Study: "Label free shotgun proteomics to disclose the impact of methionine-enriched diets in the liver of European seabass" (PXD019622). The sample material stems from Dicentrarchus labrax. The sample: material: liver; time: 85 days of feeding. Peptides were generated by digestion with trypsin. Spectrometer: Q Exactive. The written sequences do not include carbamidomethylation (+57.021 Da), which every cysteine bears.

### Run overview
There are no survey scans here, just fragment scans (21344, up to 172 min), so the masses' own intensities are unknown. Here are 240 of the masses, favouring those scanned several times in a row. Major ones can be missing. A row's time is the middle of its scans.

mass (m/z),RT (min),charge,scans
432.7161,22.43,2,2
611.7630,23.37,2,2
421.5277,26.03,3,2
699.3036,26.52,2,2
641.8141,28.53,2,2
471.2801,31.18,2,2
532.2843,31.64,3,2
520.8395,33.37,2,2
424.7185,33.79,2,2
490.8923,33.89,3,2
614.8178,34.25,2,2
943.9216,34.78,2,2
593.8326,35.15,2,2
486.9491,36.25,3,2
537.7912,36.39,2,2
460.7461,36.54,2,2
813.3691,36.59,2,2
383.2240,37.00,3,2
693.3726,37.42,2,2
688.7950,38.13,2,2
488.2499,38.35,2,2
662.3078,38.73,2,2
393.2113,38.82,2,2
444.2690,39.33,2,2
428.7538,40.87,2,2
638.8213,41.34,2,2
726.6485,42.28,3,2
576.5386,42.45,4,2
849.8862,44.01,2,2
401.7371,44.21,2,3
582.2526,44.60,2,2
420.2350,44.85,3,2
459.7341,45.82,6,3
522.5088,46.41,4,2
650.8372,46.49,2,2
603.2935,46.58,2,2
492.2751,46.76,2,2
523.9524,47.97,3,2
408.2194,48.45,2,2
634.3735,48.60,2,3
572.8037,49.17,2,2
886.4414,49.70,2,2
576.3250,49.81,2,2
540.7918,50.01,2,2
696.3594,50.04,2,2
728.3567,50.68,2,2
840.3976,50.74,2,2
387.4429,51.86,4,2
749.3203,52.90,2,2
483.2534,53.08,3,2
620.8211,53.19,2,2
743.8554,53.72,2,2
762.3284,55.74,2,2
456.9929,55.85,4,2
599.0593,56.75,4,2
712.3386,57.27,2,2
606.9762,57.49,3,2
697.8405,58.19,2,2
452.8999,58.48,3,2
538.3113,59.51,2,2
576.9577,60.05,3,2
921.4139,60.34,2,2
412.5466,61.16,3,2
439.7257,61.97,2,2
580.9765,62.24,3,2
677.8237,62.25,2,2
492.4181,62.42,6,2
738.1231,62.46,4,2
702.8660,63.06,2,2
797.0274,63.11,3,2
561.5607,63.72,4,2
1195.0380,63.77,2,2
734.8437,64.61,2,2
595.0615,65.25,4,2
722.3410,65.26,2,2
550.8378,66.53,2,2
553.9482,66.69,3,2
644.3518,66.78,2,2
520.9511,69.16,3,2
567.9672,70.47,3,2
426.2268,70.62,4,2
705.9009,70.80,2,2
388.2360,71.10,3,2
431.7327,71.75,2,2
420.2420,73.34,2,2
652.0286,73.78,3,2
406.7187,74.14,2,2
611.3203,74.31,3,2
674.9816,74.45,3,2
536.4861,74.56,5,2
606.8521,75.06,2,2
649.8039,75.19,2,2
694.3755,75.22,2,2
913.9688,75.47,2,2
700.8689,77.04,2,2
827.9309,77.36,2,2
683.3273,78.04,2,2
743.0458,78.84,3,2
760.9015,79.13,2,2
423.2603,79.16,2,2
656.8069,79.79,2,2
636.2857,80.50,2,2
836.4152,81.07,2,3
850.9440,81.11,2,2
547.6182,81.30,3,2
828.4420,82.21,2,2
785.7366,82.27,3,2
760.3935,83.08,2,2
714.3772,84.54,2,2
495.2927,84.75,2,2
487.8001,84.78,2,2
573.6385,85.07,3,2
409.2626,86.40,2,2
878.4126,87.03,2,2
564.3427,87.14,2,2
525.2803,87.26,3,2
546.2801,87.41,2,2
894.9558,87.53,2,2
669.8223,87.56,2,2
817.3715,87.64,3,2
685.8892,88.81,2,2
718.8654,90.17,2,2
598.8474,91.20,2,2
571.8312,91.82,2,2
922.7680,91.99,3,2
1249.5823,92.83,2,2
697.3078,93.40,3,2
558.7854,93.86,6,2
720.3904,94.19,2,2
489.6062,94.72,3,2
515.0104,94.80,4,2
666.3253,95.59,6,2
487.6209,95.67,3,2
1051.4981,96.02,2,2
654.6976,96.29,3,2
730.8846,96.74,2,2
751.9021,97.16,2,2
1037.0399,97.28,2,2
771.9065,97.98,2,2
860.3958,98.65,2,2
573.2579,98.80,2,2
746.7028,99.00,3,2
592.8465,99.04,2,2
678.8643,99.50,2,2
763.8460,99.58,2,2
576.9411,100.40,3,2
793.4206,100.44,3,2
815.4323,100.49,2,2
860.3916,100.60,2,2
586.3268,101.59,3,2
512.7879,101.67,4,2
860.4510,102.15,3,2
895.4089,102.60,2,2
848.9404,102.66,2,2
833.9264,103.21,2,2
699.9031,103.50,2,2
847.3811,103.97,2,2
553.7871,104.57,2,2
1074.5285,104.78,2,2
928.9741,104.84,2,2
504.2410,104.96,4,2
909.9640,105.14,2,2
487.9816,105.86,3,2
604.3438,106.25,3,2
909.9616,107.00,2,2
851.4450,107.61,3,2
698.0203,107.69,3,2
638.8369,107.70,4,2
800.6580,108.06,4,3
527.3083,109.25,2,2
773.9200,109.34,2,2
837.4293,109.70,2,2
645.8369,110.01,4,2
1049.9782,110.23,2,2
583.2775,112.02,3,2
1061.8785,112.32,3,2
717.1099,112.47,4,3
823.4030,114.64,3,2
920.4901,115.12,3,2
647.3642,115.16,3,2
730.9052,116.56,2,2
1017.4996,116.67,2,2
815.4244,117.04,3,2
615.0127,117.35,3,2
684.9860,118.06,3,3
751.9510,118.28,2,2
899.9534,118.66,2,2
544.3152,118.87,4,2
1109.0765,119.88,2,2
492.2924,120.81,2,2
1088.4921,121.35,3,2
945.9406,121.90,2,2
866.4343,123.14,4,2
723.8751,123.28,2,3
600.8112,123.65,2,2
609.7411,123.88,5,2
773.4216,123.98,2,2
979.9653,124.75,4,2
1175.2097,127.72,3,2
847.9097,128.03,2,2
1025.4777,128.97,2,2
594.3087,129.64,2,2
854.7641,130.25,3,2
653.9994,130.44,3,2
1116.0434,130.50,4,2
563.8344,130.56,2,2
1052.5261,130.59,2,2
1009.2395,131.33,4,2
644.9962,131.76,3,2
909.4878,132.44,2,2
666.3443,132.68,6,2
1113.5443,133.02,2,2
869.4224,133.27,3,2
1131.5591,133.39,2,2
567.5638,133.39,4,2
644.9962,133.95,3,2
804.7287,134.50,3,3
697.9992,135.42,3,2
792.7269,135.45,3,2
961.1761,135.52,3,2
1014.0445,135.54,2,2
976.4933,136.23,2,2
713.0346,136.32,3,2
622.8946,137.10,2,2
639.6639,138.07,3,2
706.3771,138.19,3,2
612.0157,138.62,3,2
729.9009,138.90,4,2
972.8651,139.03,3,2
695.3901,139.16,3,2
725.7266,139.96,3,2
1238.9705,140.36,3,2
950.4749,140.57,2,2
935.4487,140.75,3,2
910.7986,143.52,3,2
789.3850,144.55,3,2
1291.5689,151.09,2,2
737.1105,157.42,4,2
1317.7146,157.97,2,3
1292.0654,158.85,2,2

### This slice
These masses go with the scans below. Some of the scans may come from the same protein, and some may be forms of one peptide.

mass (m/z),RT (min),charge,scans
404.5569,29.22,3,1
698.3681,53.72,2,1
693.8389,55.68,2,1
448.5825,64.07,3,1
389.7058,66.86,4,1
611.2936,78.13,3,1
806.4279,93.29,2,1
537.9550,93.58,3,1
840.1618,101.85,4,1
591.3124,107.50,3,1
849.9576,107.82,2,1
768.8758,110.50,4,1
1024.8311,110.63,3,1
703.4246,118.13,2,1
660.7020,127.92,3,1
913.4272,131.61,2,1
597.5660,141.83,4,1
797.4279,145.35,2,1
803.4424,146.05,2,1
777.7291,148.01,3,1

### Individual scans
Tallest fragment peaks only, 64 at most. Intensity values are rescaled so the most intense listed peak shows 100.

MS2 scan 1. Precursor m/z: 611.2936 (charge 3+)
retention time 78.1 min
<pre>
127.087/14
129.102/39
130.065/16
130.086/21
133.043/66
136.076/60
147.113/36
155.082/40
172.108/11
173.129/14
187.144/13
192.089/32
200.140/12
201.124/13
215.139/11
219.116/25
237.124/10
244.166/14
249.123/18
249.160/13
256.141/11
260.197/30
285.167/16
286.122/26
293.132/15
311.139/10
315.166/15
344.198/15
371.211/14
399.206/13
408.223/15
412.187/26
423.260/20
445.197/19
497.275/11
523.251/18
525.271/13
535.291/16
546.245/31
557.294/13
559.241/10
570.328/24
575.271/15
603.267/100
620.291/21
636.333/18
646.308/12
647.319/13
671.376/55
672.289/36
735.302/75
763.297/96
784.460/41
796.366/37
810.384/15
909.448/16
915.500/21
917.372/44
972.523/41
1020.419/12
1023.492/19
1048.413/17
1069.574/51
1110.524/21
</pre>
Ions assigned: [(147.113, "y1 +K"), (260.197, "y2 +I"), (423.260, "y3 +Y"), (570.328, "y4 +F"), (671.376, "y5 +T"), (784.460, "y6 +I"), (915.500, "y7 +M"), (972.523, "y8 +G"), (1069.574, "y9 +P"), (535.291, "y9^2"), (285.167, "b2 +RQ"), (445.197, "b3 +C"), (546.245, "b4 +T"), (603.267, "b5 +G"), (763.297, "b6 +C"), (917.372, "b8 +PG"), (1048.413, "b9 +M"), (129.102, "y1-18"), (130.086, "y1-17"), (293.132, "b5-18^2"), (575.271, "a5"), (735.302, "a6"), (1020.419, "a9"), (127.087, "internal PG-28"), (155.082, "internal PG"), (187.144, "internal IT-28"), (215.139, "internal IT"), (249.123, "internal TF"), (286.122, "internal PGM"), (311.139, "internal FY"), (399.206, "internal PGMI"), (412.187, "internal TFY"), (525.271, "internal ITFY"), (647.319, "internal PGMITF"), (133.043, "imm C(cam)"), (136.076, "imm Y")]
Candidate: RQCTGCPGMITFYIK
Match confidence: 99%
Protein: Cystathionine gamma-lyase (cth, A0A8P4GIV2)

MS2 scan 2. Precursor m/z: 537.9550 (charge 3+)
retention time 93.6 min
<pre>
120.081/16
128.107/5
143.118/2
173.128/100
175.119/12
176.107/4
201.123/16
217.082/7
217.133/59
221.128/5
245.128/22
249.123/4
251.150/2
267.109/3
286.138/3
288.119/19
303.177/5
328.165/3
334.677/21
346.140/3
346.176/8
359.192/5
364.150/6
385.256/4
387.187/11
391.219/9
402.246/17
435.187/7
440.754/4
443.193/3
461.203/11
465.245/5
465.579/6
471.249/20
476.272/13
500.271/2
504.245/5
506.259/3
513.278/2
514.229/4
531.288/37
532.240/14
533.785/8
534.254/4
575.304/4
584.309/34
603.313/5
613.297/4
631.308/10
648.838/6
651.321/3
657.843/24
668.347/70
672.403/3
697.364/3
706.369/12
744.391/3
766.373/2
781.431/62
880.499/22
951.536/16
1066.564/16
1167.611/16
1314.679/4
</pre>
Ions assigned: [(175.119, "y1 +R"), (303.177, "y2 +Q"), (402.246, "y3 +V"), (531.288, "y4 +E"), (668.347, "y5 +H"), (334.677, "y5^2"), (781.431, "y6 +I"), (391.219, "y6^2"), (880.499, "y7 +V"), (440.754, "y7^2"), (951.536, "y8 +A"), (476.272, "y8^2"), (1066.564, "y9 +D"), (533.785, "y9^2"), (1167.611, "y10 +T"), (584.309, "y10^2"), (1314.679, "y11 +F"), (657.843, "y11^2"), (706.369, "y12^2 +P"), (471.249, "y12^3"), (201.123, "b2 +SL"), (513.278, "y4-18"), (651.321, "y5-17"), (575.304, "y10-18^2"), (648.838, "y11-18^2"), (697.364, "y12-18^2"), (173.128, "a2"), (217.082, "internal TD"), (217.133, "internal PF-28"), (221.128, "internal FT-28"), (245.128, "internal PF"), (249.123, "internal FT"), (251.150, "internal IH"), (267.109, "internal HE"), (286.138, "internal DAV"), (288.119, "internal TDA"), (328.165, "internal PFT-18"), (346.140, "internal FTD-18"), (346.176, "internal PFT"), (364.150, "internal FTD"), (387.187, "internal TDAV"), (435.187, "internal FTDA"), (461.203, "internal PFTD"), (532.240, "internal PFTDA"), (631.308, "internal PFTDAV"), (120.081, "imm F")]
Candidate: SLPFTDAVIHEVQR
Match confidence: 99%
Protein: Cytochrome P450 2G1 (LOC127363091, A0A8C4ENN1)

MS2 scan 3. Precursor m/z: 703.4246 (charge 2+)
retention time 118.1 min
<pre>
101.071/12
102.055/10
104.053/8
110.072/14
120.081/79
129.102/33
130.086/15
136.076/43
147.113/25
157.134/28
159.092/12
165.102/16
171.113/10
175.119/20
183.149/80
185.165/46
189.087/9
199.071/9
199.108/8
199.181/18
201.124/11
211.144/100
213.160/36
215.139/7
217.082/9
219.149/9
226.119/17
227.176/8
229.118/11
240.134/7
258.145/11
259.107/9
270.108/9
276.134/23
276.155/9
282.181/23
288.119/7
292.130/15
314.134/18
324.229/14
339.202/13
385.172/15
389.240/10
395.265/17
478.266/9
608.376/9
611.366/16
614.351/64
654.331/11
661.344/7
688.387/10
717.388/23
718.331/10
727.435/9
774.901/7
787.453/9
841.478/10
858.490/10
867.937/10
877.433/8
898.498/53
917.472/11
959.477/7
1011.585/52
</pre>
Ions assigned: [(147.113, "y1 +K"), (276.155, "y2 +E"), (389.240, "y3 +I"), (614.351, "y5 +PQ"), (727.435, "y6 +L"), (841.478, "y7 +N"), (898.498, "y8 +G"), (1011.585, "y9 +I"), (611.366, "y11^2 +PL"), (282.181, "b3 +ALP"), (395.265, "b4 +L"), (129.102, "y1-18"), (130.086, "y1-17"), (258.145, "y2-18"), (157.134, "a2"), (324.229, "internal LPL"), (339.202, "internal LPQ"), (608.376, "internal PLIGNL"), (101.071, "imm Q"), (102.055, "imm E")]
Candidate: ALPLIGNLPQIEK
Match confidence: 99%
Protein: Cytochrome P450 2G1 (LOC127363091, A0A8C4ENN1)

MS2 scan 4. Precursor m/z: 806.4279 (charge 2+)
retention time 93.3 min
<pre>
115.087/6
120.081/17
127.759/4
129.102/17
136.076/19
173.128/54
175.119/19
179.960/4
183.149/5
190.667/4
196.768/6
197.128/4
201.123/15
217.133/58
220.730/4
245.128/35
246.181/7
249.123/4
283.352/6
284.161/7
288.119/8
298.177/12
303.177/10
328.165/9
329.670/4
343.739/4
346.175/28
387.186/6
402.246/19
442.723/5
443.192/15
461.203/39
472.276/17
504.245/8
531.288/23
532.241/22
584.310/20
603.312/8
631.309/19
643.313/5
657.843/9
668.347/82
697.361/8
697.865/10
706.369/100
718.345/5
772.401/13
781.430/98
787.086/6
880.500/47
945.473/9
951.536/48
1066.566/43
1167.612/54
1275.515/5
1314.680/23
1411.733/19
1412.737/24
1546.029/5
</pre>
Same neutral mass as scan 2, in a different charge state and at about the same time. Shared peaks include that scan's y7, y8, y9, y10, y10^2, y11, y11^2 and y12^2.
Ions assigned: [(175.119, "y1 +R"), (303.177, "y2 +Q"), (402.246, "y3 +V"), (531.288, "y4 +E"), (668.347, "y5 +H"), (781.430, "y6 +I"), (880.500, "y7 +V"), (951.536, "y8 +A"), (1066.566, "y9 +D"), (1167.612, "y10 +T"), (584.310, "y10^2"), (1314.680, "y11 +F"), (657.843, "y11^2"), (1411.733, "y12 +P"), (706.369, "y12^2"), (201.123, "b2 +SL"), (298.177, "b3 +P"), (697.361, "y12-18^2"), (643.313, "b6-18"), (173.128, "a2"), (217.133, "internal PF-28"), (245.128, "internal PF"), (249.123, "internal FT"), (288.119, "internal TDA"), (328.165, "internal PFT-18"), (346.175, "internal PFT"), (387.186, "internal TDAV"), (461.203, "internal PFTD"), (532.241, "internal PFTDA"), (631.309, "internal PFTDAV"), (120.081, "imm F"), (697.865, "y12-18^2+i"), (1412.737, "y12+i")]
Candidate: SLPFTDAVIHEVQR
Match confidence: 99%
Protein: Cytochrome P450 2G1 (LOC127363091, A0A8C4ENN1)

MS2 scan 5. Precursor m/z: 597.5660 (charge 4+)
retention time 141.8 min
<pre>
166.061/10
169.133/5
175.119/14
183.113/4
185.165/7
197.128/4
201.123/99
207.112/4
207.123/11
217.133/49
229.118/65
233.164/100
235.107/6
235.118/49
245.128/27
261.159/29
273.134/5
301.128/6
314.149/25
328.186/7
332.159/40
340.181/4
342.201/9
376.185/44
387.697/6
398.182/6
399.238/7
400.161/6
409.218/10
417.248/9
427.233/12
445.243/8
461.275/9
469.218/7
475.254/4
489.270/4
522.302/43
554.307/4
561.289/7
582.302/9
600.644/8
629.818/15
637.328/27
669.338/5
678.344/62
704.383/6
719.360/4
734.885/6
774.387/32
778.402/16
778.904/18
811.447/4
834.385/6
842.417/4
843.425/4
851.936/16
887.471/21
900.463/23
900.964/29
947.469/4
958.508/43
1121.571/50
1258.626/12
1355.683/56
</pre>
Ions assigned: [(175.119, "y1 +R"), (409.218, "y3 +SF"), (522.302, "y4 +I"), (637.328, "y5 +D"), (774.387, "y6 +H"), (387.697, "y6^2"), (887.471, "y7 +L"), (958.508, "y8 +A"), (1121.571, "y9 +Y"), (561.289, "y9^2"), (1258.626, "y10 +H"), (629.818, "y10^2"), (1355.683, "y11 +P"), (678.344, "y11^2"), (734.885, "y12^2 +L"), (778.402, "y13^2 +S"), (851.936, "y14^2 +F"), (900.463, "y15^2 +P"), (600.644, "y15^3"), (261.159, "b2 +FL"), (376.185, "b3 +D"), (489.270, "b4 +I"), (669.338, "y11-18^2"), (843.425, "y14-17^2"), (233.164, "a2"), (461.275, "a4"), (169.133, "internal VP-28"), (183.113, "internal SL-18"), (197.128, "internal VP"), (201.123, "internal SL"), (207.112, "internal FS-28"), (207.123, "internal PH-28"), (217.133, "internal PF-28"), (229.118, "internal LD"), (235.107, "internal FS"), (235.118, "internal PH"), (245.128, "internal PF"), (273.134, "internal HY-28"), (301.128, "internal HY"), (314.149, "internal PFS-18"), (328.186, "internal DIV"), (332.159, "internal PFS"), (342.201, "internal LDI"), (398.182, "internal PHY"), (445.243, "internal PFSL"), (469.218, "internal PHYA"), (582.302, "internal PHYAL"), (719.360, "internal PHYALH"), (778.904, "y13^2+i"), (900.964, "y15^2+i")]
Candidate: FLDIVPFSLPHYALHDISFR
Match confidence: 90%
Protein: Cytochrome P450 2G1 (LOC127363091, A0A8C4ENN1)

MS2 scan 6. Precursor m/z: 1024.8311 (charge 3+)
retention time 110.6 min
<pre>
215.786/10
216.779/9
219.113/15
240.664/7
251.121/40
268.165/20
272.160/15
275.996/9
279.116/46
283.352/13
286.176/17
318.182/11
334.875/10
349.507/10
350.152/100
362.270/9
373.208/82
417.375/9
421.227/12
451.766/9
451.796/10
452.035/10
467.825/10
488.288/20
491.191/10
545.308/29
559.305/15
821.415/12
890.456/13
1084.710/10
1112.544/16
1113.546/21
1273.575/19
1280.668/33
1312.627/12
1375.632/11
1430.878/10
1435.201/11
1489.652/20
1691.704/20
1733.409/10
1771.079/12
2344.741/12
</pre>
Ions assigned: [(373.208, "y3 +PEK"), (559.305, "y5 +SV"), (1280.668, "y12"), (1112.544, "y21^2"), (1312.627, "y25^2"), (279.116, "b2 +MF"), (350.152, "b3 +A"), (251.121, "a2"), (219.113, "internal FA"), (272.160, "internal SLA"), (318.182, "internal FAV")]
Candidate: MFAVAESLGGYESLAEHPAIMTHASVPEK
Match confidence: 90%
Protein: Cystathionine gamma-lyase (cth, A0A8P4GIV2)
Probable second peptide in the scan: LATASDDTCGSFFEGPPFK [z=2] - b3 286.176, y4 488.288, y5 545.308, y7 821.415

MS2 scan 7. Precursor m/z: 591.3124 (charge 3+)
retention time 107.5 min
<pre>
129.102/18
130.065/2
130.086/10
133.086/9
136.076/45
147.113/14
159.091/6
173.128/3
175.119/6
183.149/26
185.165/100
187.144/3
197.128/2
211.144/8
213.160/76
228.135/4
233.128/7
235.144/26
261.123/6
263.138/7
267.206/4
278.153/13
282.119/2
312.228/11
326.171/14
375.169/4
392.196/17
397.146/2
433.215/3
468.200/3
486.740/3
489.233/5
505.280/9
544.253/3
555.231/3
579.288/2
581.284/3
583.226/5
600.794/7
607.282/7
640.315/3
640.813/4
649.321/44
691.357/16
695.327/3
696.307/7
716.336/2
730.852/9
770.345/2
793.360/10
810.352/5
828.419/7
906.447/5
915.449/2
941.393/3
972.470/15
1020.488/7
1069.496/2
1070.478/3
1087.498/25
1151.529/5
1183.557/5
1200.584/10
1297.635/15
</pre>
Ions assigned: [(147.113, "y1 +K"), (278.153, "y2 +M"), (392.196, "y3 +N"), (505.280, "y4 +I"), (691.357, "y5 +W"), (828.419, "y6 +H"), (915.449, "y7 +S"), (972.470, "y8 +G"), (486.740, "y8^2"), (1087.498, "y9 +D"), (544.253, "y9^2"), (1200.584, "y10 +L"), (600.794, "y10^2"), (1297.635, "y11 +P"), (649.321, "y11^2"), (730.852, "y12^2 +Y"), (213.160, "b2 +VL"), (312.228, "b3 +V"), (129.102, "y1-18"), (130.086, "y1-17"), (261.123, "y2-17"), (375.169, "y3-17"), (1069.496, "y9-18"), (1070.478, "y9-17"), (1183.557, "y10-17"), (640.315, "y11-18^2"), (640.813, "y11-17^2"), (185.165, "a2"), (183.149, "internal PL-28"), (211.144, "internal PL"), (228.135, "internal IN"), (235.144, "internal VY-28"), (263.138, "internal VY"), (282.119, "internal GSH"), (326.171, "internal PLD"), (397.146, "internal DGSH"), (468.200, "internal GSHW"), (489.233, "internal YPLD"), (607.282, "internal PLDGSH"), (136.076, "imm Y"), (159.091, "imm W")]
Candidate: VLVYPLDGSHWINMK
Match confidence: 85%
Other candidates: VLVYPIDGSHWINMK (prob. 10%)
The I/L forms fit the peaks equally well.
Protein: UDP-glucuronosyltransferase (LOC127376571, A0A8P4K1H8)

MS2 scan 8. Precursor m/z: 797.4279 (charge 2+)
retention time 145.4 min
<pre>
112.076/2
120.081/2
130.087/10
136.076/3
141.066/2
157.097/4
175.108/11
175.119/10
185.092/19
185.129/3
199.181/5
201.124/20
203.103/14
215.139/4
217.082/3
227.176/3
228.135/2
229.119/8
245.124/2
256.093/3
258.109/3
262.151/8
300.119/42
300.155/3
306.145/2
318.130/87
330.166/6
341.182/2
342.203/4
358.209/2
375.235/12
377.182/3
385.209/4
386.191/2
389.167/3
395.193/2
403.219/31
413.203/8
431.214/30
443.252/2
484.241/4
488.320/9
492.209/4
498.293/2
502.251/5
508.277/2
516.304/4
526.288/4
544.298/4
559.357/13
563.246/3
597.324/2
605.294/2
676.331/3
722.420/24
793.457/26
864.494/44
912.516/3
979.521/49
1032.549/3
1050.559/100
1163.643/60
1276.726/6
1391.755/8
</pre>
Ions assigned: [(175.119, "y1 +R"), (262.151, "y2 +S"), (375.235, "y3 +L"), (488.320, "y4 +I"), (559.357, "y5 +A"), (722.420, "y6 +Y"), (793.457, "y7 +A"), (864.494, "y8 +A"), (979.521, "y9 +D"), (1050.559, "y10 +A"), (1163.643, "y11 +I"), (1276.726, "y12 +I"), (1391.755, "y13 +D"), (203.103, "b2 +TT"), (318.130, "b3 +D"), (431.214, "b4 +I"), (544.298, "b5 +I"), (245.124, "y2-17"), (358.209, "y3-17"), (1032.549, "y10-18"), (185.092, "b2-18"), (300.119, "b3-18"), (413.203, "b4-18"), (526.288, "b5-18"), (597.324, "b6-18"), (175.108, "a2"), (403.219, "a4"), (516.304, "a5"), (185.129, "internal IA"), (199.181, "internal II-28"), (201.124, "internal LS"), (217.082, "internal TD"), (227.176, "internal II"), (229.119, "internal DI"), (258.109, "internal ADA"), (300.155, "internal IAD"), (306.145, "internal AAY"), (330.166, "internal TDI"), (342.203, "internal DII"), (377.182, "internal AAYA"), (443.252, "internal TDII"), (136.076, "imm Y")]
Candidate: TTDIIADAAYAILSR
Match confidence: 99%
Protein: Hydroxysteroid dehydrogenase-like protein 2 (LOC127367653, A0A8P4KP60)

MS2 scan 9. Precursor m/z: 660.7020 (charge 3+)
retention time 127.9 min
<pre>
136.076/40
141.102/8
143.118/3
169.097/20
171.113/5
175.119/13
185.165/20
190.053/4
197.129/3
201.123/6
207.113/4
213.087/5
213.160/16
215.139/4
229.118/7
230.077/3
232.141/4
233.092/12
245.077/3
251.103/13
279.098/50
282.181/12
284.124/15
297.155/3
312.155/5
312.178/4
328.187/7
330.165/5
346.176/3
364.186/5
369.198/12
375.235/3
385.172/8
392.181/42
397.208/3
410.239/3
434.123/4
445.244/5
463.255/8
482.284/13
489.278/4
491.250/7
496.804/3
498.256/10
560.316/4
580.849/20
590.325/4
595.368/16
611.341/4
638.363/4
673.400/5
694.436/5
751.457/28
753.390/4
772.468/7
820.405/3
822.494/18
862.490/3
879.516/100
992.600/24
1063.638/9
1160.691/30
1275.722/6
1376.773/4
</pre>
Ions assigned: [(175.119, "y1 +R"), (312.178, "y2 +H"), (369.198, "y3 +G"), (482.284, "y4 +L"), (595.368, "y5 +L"), (694.436, "y6 +V"), (751.457, "y7 +G"), (822.494, "y8 +A"), (879.516, "y9 +G"), (992.600, "y10 +I"), (496.804, "y10^2"), (1063.638, "y11 +A"), (1160.691, "y12 +P"), (580.849, "y12^2"), (1275.722, "y13 +D"), (638.363, "y13^2"), (1376.773, "y14 +T"), (279.098, "b2 +YD"), (392.181, "b3 +L"), (491.250, "b4 +V"), (820.405, "b7 +LTD"), (862.490, "y9-17"), (251.103, "a2"), (364.186, "a3"), (463.255, "a4"), (141.102, "internal PA-28"), (143.118, "internal IG-28"), (169.097, "internal PA"), (171.113, "internal IG"), (185.165, "internal LV-28"), (197.129, "internal LT-18"), (201.123, "internal DL-28"), (213.087, "internal DP"), (213.160, "internal LV"), (215.139, "internal LT"), (229.118, "internal DL"), (282.181, "internal PAI"), (284.124, "internal DPA"), (312.155, "internal LTD-18"), (328.187, "internal DLV"), (330.165, "internal LTD"), (385.172, "internal TDPA"), (397.208, "internal DPAI"), (410.239, "internal PAIGA"), (136.076, "imm Y")]
Candidate: YDLVLTDPAIGAGVLLGHR
Match confidence: 99%
Protein: UDP-glucuronosyltransferase (LOC127376571, A0A8P4K1H8)

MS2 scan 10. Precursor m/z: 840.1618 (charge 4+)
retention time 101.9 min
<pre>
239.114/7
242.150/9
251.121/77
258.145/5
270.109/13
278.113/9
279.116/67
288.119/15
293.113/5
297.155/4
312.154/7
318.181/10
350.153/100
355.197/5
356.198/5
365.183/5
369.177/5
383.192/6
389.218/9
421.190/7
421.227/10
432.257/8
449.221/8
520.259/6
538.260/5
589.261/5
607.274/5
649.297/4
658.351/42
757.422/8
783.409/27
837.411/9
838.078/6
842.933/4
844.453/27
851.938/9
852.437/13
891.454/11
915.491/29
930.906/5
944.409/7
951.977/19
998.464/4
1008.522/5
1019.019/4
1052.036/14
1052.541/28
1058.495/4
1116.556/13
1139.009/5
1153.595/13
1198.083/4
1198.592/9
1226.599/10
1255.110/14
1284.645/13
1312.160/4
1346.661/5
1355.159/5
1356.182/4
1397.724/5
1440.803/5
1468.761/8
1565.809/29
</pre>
Compared with scan 6, this peptide measures about 285.15 Da heavier. The peaks in common include that scan's b2 and b3. Shifted by that mass, divided by the ion's charge: scan 6's y3 to 658.351 (y5 here), y5 to 844.453 (y7 here), y12 to 1565.809 (y14 here), y21^2 to 1255.110 (y23^2 here).
Ions assigned: [(432.257, "y3 +KER"), (658.351, "y5 +PE"), (757.422, "y6 +V"), (844.453, "y7 +S"), (915.491, "y8 +A"), (1052.541, "y9 +H"), (1153.595, "y10 +T"), (1284.645, "y11 +M"), (1397.724, "y12 +I"), (1468.761, "y13 +A"), (1565.809, "y14 +P"), (783.409, "y14^2"), (851.938, "y15^2 +H"), (951.977, "y17^2 +AE"), (1008.522, "y18^2 +L"), (1052.036, "y19^2 +S"), (1116.556, "y20^2 +E"), (1198.083, "y21^2 +Y"), (1226.599, "y22^2 +G"), (1255.110, "y23^2 +G"), (1355.159, "y25^2 +SL"), (279.116, "b2 +MF"), (350.153, "b3 +A"), (449.221, "b4 +V"), (520.259, "b5 +A"), (649.297, "b6 +E"), (842.933, "y15-18^2"), (1346.661, "y25-17^2"), (251.121, "a2"), (421.227, "a4"), (239.114, "internal TH"), (242.150, "internal AVA"), (258.145, "internal EK"), (270.109, "internal AES-18"), (278.113, "internal GGY"), (288.119, "internal AES"), (293.113, "internal YE"), (318.181, "internal FAV"), (355.197, "internal PEK"), (389.218, "internal FAVA"), (852.437, "y15^2+i"), (1198.592, "y21^2+i")]
Candidate: MFAVAESLGGYESLAEHPAIMTHASVPEKER
Match confidence: 99%
Protein: Cystathionine gamma-lyase (cth, A0A8P4GIV2)

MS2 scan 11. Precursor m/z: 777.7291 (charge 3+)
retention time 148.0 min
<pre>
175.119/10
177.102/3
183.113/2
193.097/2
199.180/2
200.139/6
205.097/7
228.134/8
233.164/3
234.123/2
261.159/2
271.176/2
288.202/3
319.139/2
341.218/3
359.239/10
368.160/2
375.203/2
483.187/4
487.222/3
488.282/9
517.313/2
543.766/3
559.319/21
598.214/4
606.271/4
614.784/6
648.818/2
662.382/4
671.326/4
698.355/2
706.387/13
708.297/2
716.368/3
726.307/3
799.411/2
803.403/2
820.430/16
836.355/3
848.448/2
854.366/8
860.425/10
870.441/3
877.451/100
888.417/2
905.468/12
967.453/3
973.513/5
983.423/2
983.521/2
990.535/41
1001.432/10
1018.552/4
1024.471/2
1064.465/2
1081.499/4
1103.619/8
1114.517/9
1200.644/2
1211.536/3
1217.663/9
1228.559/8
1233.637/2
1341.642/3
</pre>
Ions assigned: [(175.119, "y1 +R"), (288.202, "y2 +L"), (359.239, "y3 +A"), (488.282, "y4 +E"), (559.319, "y5 +A"), (706.387, "y6 +F"), (820.430, "y7 +N"), (877.451, "y8 +G"), (990.535, "y9 +L"), (1103.619, "y10 +L"), (1217.663, "y11 +N"), (205.097, "b2 +FG"), (368.160, "b3 +Y"), (483.187, "b4 +D"), (598.214, "b5 +D"), (726.307, "b6 +K"), (854.366, "b7 +Q"), (1001.432, "b8 +F"), (1114.517, "b9 +L"), (1228.559, "b10 +N"), (614.784, "b10^2"), (1341.642, "b11 +L"), (671.326, "b11^2"), (271.176, "y2-17"), (803.403, "y7-17"), (860.425, "y8-17"), (973.513, "y9-17"), (1200.644, "y11-17"), (708.297, "b6-18"), (836.355, "b7-18"), (983.423, "b8-18"), (1211.536, "b10-17"), (606.271, "b10-17^2"), (177.102, "a2"), (200.139, "internal LN-28"), (228.134, "internal LN"), (233.164, "internal FL-28"), (261.159, "internal FL"), (319.139, "internal GNF"), (341.218, "internal LNL"), (375.203, "internal FLN"), (517.313, "internal KQFL")]
Candidate: FGYDDKQFLNLLGNFAEALR
Match confidence: 99%
Protein: Cytochrome P450 2G1 (LOC127363091, A0A8C4ENN1)
Probable second peptide in the scan: QLTEMLPGILSQLGADSLSSLR [z=3] - y6 662.382, b6 716.368, y8 848.448, b8 870.441, y9 905.468, b9 983.521, y10 1018.552, y12 1233.637

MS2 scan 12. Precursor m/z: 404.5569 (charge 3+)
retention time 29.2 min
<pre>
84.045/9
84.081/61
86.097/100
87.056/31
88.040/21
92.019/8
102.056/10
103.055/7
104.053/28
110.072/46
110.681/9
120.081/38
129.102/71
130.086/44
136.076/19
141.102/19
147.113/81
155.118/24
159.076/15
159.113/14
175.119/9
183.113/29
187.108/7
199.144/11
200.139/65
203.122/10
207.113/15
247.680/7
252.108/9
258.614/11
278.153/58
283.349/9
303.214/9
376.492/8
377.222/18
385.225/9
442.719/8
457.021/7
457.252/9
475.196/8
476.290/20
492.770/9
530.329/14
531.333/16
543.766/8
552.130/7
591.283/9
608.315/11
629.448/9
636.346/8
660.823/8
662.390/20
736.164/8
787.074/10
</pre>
Ions assigned: [(147.113, "y1 +K"), (278.153, "y2 +M"), (377.222, "y3 +V"), (476.290, "y4 +V"), (662.390, "y6 +SV"), (457.252, "y8^2 +NH"), (492.770, "y9^2 +A"), (129.102, "y1-18"), (130.086, "y1-17"), (87.056, "a1"), (200.139, "a2"), (159.113, "internal SV-28"), (187.108, "internal SV"), (199.144, "internal VV"), (252.108, "internal NH"), (84.081, "imm K-17"), (86.097, "imm L/I"), (104.053, "imm M"), (110.072, "imm H")]
Candidate: NLANHSVVVMK
Match confidence: 99%
Protein: Putative protein-lysine deacylase ABHD14B (abhd14b, A0A8C4DBP6)

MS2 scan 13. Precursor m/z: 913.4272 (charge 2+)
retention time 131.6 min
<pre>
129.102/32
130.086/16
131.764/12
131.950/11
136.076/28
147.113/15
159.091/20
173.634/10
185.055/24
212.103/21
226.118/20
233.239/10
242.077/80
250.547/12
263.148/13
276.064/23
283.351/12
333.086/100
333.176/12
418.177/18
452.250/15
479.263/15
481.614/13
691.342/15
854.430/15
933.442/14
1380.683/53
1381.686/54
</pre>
Ions assigned: [(147.113, "y1 +K"), (479.263, "y4 +GQF"), (854.430, "y7 +EFV"), (1380.683, "y12"), (276.064, "b2 +DC"), (333.086, "b3 +G"), (129.102, "y1-18"), (130.086, "y1-17"), (1381.686, "y12+i")]
Candidate: DCGIPQTAEEFVGQFK
Match confidence: 90%
Protein: SKI2 subunit of superkiller complex (skic2, A0A8C4E8N0)

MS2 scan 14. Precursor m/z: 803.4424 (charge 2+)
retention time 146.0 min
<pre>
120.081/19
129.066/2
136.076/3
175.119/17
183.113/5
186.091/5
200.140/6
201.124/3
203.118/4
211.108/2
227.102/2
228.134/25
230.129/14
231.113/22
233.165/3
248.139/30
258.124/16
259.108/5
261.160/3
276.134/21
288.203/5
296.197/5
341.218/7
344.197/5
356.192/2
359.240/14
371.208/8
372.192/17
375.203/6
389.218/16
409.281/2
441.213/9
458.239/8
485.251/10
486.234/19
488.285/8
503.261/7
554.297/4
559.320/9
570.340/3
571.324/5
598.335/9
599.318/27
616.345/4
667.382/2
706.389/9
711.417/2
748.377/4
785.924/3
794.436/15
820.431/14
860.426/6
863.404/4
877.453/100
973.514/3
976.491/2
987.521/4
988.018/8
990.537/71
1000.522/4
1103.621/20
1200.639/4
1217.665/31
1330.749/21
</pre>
Compared with scan 11, the neutral mass is about 725.30 Da lighter. Recurring here: scan 11's y4, y5, y6, y7, y8, y9, y10 and y11. Moved by the same mass: that scan's b8 to 276.134 (b2 here), b9 to 389.218 (b3 here), b10 to 503.261 (b4 here), b11 to 616.345 (b5 here).
Ions assigned: [(175.119, "y1 +R"), (288.203, "y2 +L"), (359.240, "y3 +A"), (488.285, "y4 +E"), (559.320, "y5 +A"), (706.389, "y6 +F"), (820.431, "y7 +N"), (877.453, "y8 +G"), (990.537, "y9 +L"), (1103.621, "y10 +L"), (1217.665, "y11 +N"), (1330.749, "y12 +L"), (276.134, "b2 +QF"), (389.218, "b3 +L"), (503.261, "b4 +N"), (616.345, "b5 +L"), (860.426, "y8-17"), (973.514, "y9-17"), (1200.639, "y11-17"), (258.124, "b2-18"), (259.108, "b2-17"), (371.208, "b3-18"), (372.192, "b3-17"), (485.251, "b4-18"), (486.234, "b4-17"), (598.335, "b5-18"), (599.318, "b5-17"), (711.417, "b6-18"), (248.139, "a2"), (794.436, "p-18^2"), (200.140, "internal LN-28"), (228.134, "internal LN"), (233.165, "internal FL-28"), (261.160, "internal FL"), (341.218, "internal LNL"), (375.203, "internal FLN"), (120.081, "imm F")]
Candidate: QFLNLLGNFAEALR
Match confidence: 99%
Protein: Cytochrome P450 2G1 (LOC127363091, A0A8C4ENN1)

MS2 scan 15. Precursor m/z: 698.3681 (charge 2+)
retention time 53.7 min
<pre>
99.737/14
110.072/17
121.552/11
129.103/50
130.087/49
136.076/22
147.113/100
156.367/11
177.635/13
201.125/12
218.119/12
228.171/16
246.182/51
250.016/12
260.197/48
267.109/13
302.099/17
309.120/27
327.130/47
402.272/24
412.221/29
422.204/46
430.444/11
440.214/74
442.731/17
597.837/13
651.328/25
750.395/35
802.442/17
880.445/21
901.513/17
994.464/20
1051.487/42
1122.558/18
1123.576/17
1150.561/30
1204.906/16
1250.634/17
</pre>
Ions assigned: [(147.113, "y1 +K"), (246.182, "y2 +V"), (402.272, "y4 +GV"), (651.328, "b5"), (750.395, "b6 +V"), (994.464, "b8 +ED"), (1051.487, "b9 +G"), (1150.561, "b10 +V"), (129.103, "y1-18"), (130.087, "y1-17"), (228.171, "y2-18"), (1122.558, "a10"), (302.099, "internal EDG"), (136.076, "imm Y")]
Candidate: RYSMLVEDGVVK
Match confidence: 99%
Protein: Peroxiredoxin-5 (A0A8K2A5E9)

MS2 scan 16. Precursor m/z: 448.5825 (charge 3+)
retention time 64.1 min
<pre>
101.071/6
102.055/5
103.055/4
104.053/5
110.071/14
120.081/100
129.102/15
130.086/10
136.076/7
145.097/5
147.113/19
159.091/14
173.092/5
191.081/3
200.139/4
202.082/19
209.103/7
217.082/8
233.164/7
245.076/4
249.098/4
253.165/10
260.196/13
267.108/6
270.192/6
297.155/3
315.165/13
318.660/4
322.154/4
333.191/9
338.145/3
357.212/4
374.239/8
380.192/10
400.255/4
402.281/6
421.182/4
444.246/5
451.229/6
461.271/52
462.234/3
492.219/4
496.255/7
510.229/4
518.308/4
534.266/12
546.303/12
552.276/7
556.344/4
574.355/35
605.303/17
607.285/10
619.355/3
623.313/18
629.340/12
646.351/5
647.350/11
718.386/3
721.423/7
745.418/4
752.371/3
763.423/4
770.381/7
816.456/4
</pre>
Ions assigned: [(147.113, "y1 +K"), (260.196, "y2 +L"), (374.239, "y3 +N"), (461.271, "y4 +S"), (574.355, "y5 +L"), (721.423, "y6 +F"), (380.192, "b3 +LEH"), (451.229, "b4 +A"), (552.276, "b5 +T"), (623.313, "b6 +A"), (770.381, "b7 +F"), (129.102, "y1-18"), (130.086, "y1-17"), (357.212, "y3-17"), (444.246, "y4-17"), (556.344, "y5-18"), (534.266, "b5-18"), (605.303, "b6-18"), (752.371, "b7-18"), (145.097, "internal AT-28"), (173.092, "internal AT"), (202.082, "internal SN"), (209.103, "internal HA"), (249.098, "internal EH-18"), (267.108, "internal EH"), (297.155, "internal LSN-18"), (315.165, "internal LSN"), (338.145, "internal EHA"), (462.234, "internal FLSN"), (102.055, "imm E"), (110.071, "imm H"), (120.081, "imm F")]
Candidate: LEHATAFLSNLK
Match confidence: 99%
Protein: Cystathionine gamma-lyase (cth, A0A8P4GIV2)
Probable second peptide in the scan: DELTAAVEDVRK [z=3] - b2 245.076, y3 402.281, y5 646.351, y6 745.418, y7 816.456

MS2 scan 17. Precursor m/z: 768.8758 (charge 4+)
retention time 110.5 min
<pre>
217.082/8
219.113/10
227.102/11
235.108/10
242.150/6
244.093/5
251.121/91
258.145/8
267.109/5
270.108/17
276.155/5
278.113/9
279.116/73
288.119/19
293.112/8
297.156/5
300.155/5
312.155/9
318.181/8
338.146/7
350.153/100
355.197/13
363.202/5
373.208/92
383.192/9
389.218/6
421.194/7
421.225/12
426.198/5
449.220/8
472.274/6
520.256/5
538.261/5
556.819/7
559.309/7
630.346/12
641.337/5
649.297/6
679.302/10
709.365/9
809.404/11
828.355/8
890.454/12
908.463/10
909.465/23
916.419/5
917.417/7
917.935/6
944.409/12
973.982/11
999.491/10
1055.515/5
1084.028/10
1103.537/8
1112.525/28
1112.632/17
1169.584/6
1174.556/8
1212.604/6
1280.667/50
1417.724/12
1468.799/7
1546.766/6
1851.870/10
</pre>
Same neutral mass as scan 6, at another charge and at about the same time. Shared peaks include scan 6's b2, b3, y3, y5 and y12.
Ions assigned: [(276.155, "y2 +EK"), (373.208, "y3 +P"), (472.274, "y4 +V"), (559.309, "y5 +S"), (630.346, "y6 +A"), (999.491, "y9 +MTH"), (1280.667, "y12 +PAI"), (1417.724, "y13 +H"), (709.365, "y13^2"), (1546.766, "y14 +E"), (809.404, "y15^2 +A"), (909.465, "y17^2 +SL"), (973.982, "y18^2 +E"), (1055.515, "y19^2 +Y"), (1084.028, "y20^2 +G"), (1212.604, "y23^2 +SLG"), (279.116, "b2 +MF"), (350.153, "b3 +A"), (449.220, "b4 +V"), (520.256, "b5 +A"), (649.297, "b6 +E"), (258.145, "y2-18"), (355.197, "y3-18"), (1103.537, "y21-18^2"), (251.121, "a2"), (421.225, "a4"), (217.082, "internal ES"), (219.113, "internal FA"), (227.102, "internal PE"), (242.150, "internal AVA"), (267.109, "internal EH"), (270.108, "internal AES-18"), (278.113, "internal GGY"), (288.119, "internal AES"), (293.112, "internal YE"), (300.155, "internal VAE"), (318.181, "internal FAV"), (338.146, "internal AEH"), (389.218, "internal FAVA")]
Candidate: MFAVAESLGGYESLAEHPAIMTHASVPEK
Match confidence: 99%
Protein: Cystathionine gamma-lyase (cth, A0A8P4GIV2)

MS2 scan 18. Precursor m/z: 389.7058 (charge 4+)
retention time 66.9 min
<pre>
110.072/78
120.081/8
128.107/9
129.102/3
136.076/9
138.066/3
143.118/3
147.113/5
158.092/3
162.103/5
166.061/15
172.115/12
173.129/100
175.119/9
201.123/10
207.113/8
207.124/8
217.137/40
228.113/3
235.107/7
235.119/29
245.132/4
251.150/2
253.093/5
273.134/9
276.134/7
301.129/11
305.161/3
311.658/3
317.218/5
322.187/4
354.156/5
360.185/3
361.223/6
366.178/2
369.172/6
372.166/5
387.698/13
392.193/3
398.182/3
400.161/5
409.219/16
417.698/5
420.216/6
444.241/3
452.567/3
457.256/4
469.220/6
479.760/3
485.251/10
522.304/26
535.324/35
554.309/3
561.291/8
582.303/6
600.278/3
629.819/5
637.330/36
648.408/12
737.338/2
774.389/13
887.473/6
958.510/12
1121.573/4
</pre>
Relative to scan 5, the neutral mass is about 831.44 Da lighter. Recurring here: that scan's y5, y6, y6^2, y7, y8, y9, y9^2 and y10^2.
Ions assigned: [(175.119, "y1 +R"), (322.187, "y2 +F"), (409.219, "y3 +S"), (522.304, "y4 +I"), (637.330, "y5 +D"), (774.389, "y6 +H"), (387.698, "y6^2"), (887.473, "y7 +L"), (444.241, "y7^2"), (958.510, "y8 +A"), (479.760, "y8^2"), (1121.573, "y9 +Y"), (561.291, "y9^2"), (629.819, "y10^2 +H"), (420.216, "y10^3"), (452.567, "y11^3 +P"), (201.123, "b2 +SL"), (158.092, "y1-17"), (305.161, "y2-17"), (392.193, "y3-17"), (173.129, "a2"), (207.113, "internal YA-28"), (207.124, "internal PH-28"), (235.107, "internal YA"), (235.119, "internal PH"), (251.150, "internal LH"), (253.093, "internal HD"), (273.134, "internal HY-28"), (301.129, "internal HY"), (366.178, "internal LHD"), (372.166, "internal HYA"), (398.182, "internal PHY"), (469.220, "internal PHYA"), (485.251, "internal HYAL"), (582.303, "internal PHYAL"), (110.072, "imm H"), (120.081, "imm F"), (136.076, "imm Y")]
Candidate: SLPHYALHDISFR
Match confidence: 99%
Protein: Cytochrome P450 2G1 (LOC127363091, A0A8C4ENN1)

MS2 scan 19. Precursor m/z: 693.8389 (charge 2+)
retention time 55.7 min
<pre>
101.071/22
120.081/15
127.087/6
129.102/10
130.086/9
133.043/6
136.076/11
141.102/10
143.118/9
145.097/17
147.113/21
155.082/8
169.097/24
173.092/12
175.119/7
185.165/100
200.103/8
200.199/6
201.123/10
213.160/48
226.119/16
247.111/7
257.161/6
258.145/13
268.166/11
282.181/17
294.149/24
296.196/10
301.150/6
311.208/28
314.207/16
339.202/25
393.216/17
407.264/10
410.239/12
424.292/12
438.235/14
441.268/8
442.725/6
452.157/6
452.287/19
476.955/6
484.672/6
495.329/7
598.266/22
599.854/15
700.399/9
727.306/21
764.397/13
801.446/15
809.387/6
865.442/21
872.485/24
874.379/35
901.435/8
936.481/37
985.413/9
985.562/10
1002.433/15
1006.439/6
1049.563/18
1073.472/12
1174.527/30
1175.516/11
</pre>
Ions assigned: [(147.113, "y1 +K"), (438.235, "y3 +YQ"), (598.266, "y4 +C"), (727.306, "y5 +E"), (874.379, "y6 +F"), (1002.433, "y7 +Q"), (1073.472, "y8 +A"), (1174.527, "y9 +T"), (213.160, "b2 +IV"), (314.207, "b3 +T"), (129.102, "y1-18"), (130.086, "y1-17"), (257.161, "y2-18"), (258.145, "y2-17"), (985.413, "y7-17"), (296.196, "b3-18"), (185.165, "a2"), (145.097, "internal TA-28"), (155.082, "internal TA-18"), (173.092, "internal TA"), (200.103, "internal AQ"), (201.123, "internal VT"), (301.150, "internal TAQ"), (452.157, "internal CYQ"), (101.071, "imm Q"), (120.081, "imm F"), (133.043, "imm C(cam)"), (136.076, "imm Y")]
Candidate: IVTAQFECYQK
Match confidence: 99%
Protein: Calcitonin gene-related peptide type 1 receptor (calcrla, A0A8C4DZG4)
Probable second peptide in the scan: LGPALATGNTVVM(+15.99)K [z=2] - b3 268.166, y2 294.149, b4 339.202, y3 393.216, b5 452.287, y7 764.397, y8 865.442, y9 936.481, y10 1049.563

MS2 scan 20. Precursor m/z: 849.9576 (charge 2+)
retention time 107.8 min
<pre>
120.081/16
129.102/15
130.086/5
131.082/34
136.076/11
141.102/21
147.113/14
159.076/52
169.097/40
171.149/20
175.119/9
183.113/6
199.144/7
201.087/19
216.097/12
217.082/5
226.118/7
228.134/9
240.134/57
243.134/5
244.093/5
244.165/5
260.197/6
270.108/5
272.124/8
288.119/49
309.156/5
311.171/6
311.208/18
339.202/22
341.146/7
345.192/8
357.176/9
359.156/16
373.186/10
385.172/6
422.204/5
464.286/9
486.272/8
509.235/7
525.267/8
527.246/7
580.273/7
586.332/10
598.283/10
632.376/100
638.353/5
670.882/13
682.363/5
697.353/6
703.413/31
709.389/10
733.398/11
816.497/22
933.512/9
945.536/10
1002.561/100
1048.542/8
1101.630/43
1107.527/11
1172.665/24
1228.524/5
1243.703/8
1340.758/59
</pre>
Ions assigned: [(147.113, "y1 +K"), (260.197, "y2 +L"), (464.286, "y4 +GF"), (632.376, "y6 +PA"), (703.413, "y7 +A"), (816.497, "y8 +L"), (945.536, "y9 +E"), (1002.561, "y10 +G"), (1101.630, "y11 +V"), (1172.665, "y12 +A"), (1243.703, "y13 +A"), (1340.758, "y14 +P"), (670.882, "y14^2"), (159.076, "b2 +SA"), (288.119, "b3 +E"), (359.156, "b4 +A"), (527.246, "b6 +PA"), (598.283, "b7 +A"), (697.353, "b8 +V"), (129.102, "y1-18"), (130.086, "y1-17"), (270.108, "b3-18"), (341.146, "b4-18"), (509.235, "b6-18"), (580.273, "b7-18"), (131.082, "a2"), (141.102, "internal AP-28"), (169.097, "internal AP"), (201.087, "internal AE"), (226.118, "internal PAG"), (228.134, "internal AVG"), (240.134, "internal APA"), (243.134, "internal EL"), (272.124, "internal AEA"), (311.171, "internal APAA"), (339.202, "internal PAAV"), (357.176, "internal AVGE"), (373.186, "internal PAGF"), (486.272, "internal PAGFL"), (525.267, "internal PAAVGE"), (120.081, "imm F")]
Candidate: SAEAPAAVGELAPAGFLK
Match confidence: 99%
Protein: Putative protein-lysine deacylase ABHD14B (abhd14b, A0A8C4DBP6)

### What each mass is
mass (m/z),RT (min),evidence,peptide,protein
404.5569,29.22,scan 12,NLANHSVVVMK,abhd14b
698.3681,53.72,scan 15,RYSMLVEDGVVK,Peroxiredoxin-5 (A0A8K2A5E9)
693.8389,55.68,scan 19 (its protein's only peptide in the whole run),IVTAQFECYQK,calcrla (rests on one peptide)
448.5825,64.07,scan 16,LEHATAFLSNLK,cth
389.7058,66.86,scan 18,SLPHYALHDISFR,Cytochrome P450 2G1 (A0A8C4ENN1)
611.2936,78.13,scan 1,RQCTGCPGMITFYIK,cth
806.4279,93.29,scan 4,SLPFTDAVIHEVQR,Cytochrome P450 2G1 (A0A8C4ENN1)
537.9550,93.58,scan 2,SLPFTDAVIHEVQR,Cytochrome P450 2G1 (A0A8C4ENN1)
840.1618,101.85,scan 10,MFAVAESLGGYESLAEHPAIMTHASVPEKER,cth
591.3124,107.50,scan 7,VLVYPLDGSHWINMK,UDP-glucuronosyltransferase (A0A8P4K1H8)
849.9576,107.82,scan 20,SAEAPAAVGELAPAGFLK,abhd14b
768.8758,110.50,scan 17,MFAVAESLGGYESLAEHPAIMTHASVPEK,cth
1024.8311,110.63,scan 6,MFAVAESLGGYESLAEHPAIMTHASVPEK,cth
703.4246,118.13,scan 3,ALPLIGNLPQIEK,Cytochrome P450 2G1 (A0A8C4ENN1)
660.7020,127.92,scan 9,YDLVLTDPAIGAGVLLGHR,UDP-glucuronosyltransferase (A0A8P4K1H8)
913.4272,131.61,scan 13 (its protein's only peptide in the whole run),DCGIPQTAEEFVGQFK,skic2 (rests on one peptide)
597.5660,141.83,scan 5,FLDIVPFSLPHYALHDISFR,Cytochrome P450 2G1 (A0A8C4ENN1)
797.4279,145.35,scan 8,TTDIIADAAYAILSR,Hydroxysteroid dehydrogenase-like protein 2 (A0A8P4KP60)
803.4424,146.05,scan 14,QFLNLLGNFAEALR,Cytochrome P450 2G1 (A0A8C4ENN1)
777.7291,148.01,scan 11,FGYDDKQFLNLLGNFAEALR,Cytochrome P450 2G1 (A0A8C4ENN1)

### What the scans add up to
- Scans 1, 6, 10, 16 and 17: 4 peptides of Cystathionine gamma-lyase (cth, A0A8P4GIV2). These scans cover residues 312-326 and 329-371 of its 409 residues.
- Scans 2, 3, 4, 5, 11, 14 and 18: 6 peptides of Cytochrome P450 2G1 (LOC127363091, A0A8C4ENN1). These scans cover residues 34-46, 189-208 and 346-379 of its 492 residues.
- Scans 7 and 9: 2 peptides of UDP-glucuronosyltransferase (LOC127376571, A0A8P4K1H8). These scans cover residues 24-38 and 145-163 of its 531 residues.
- Scans 12 and 20: 2 peptides of Putative protein-lysine deacylase ABHD14B (abhd14b, A0A8C4DBP6). These scans cover residues 78-95 and 176-186 of its 211 residues.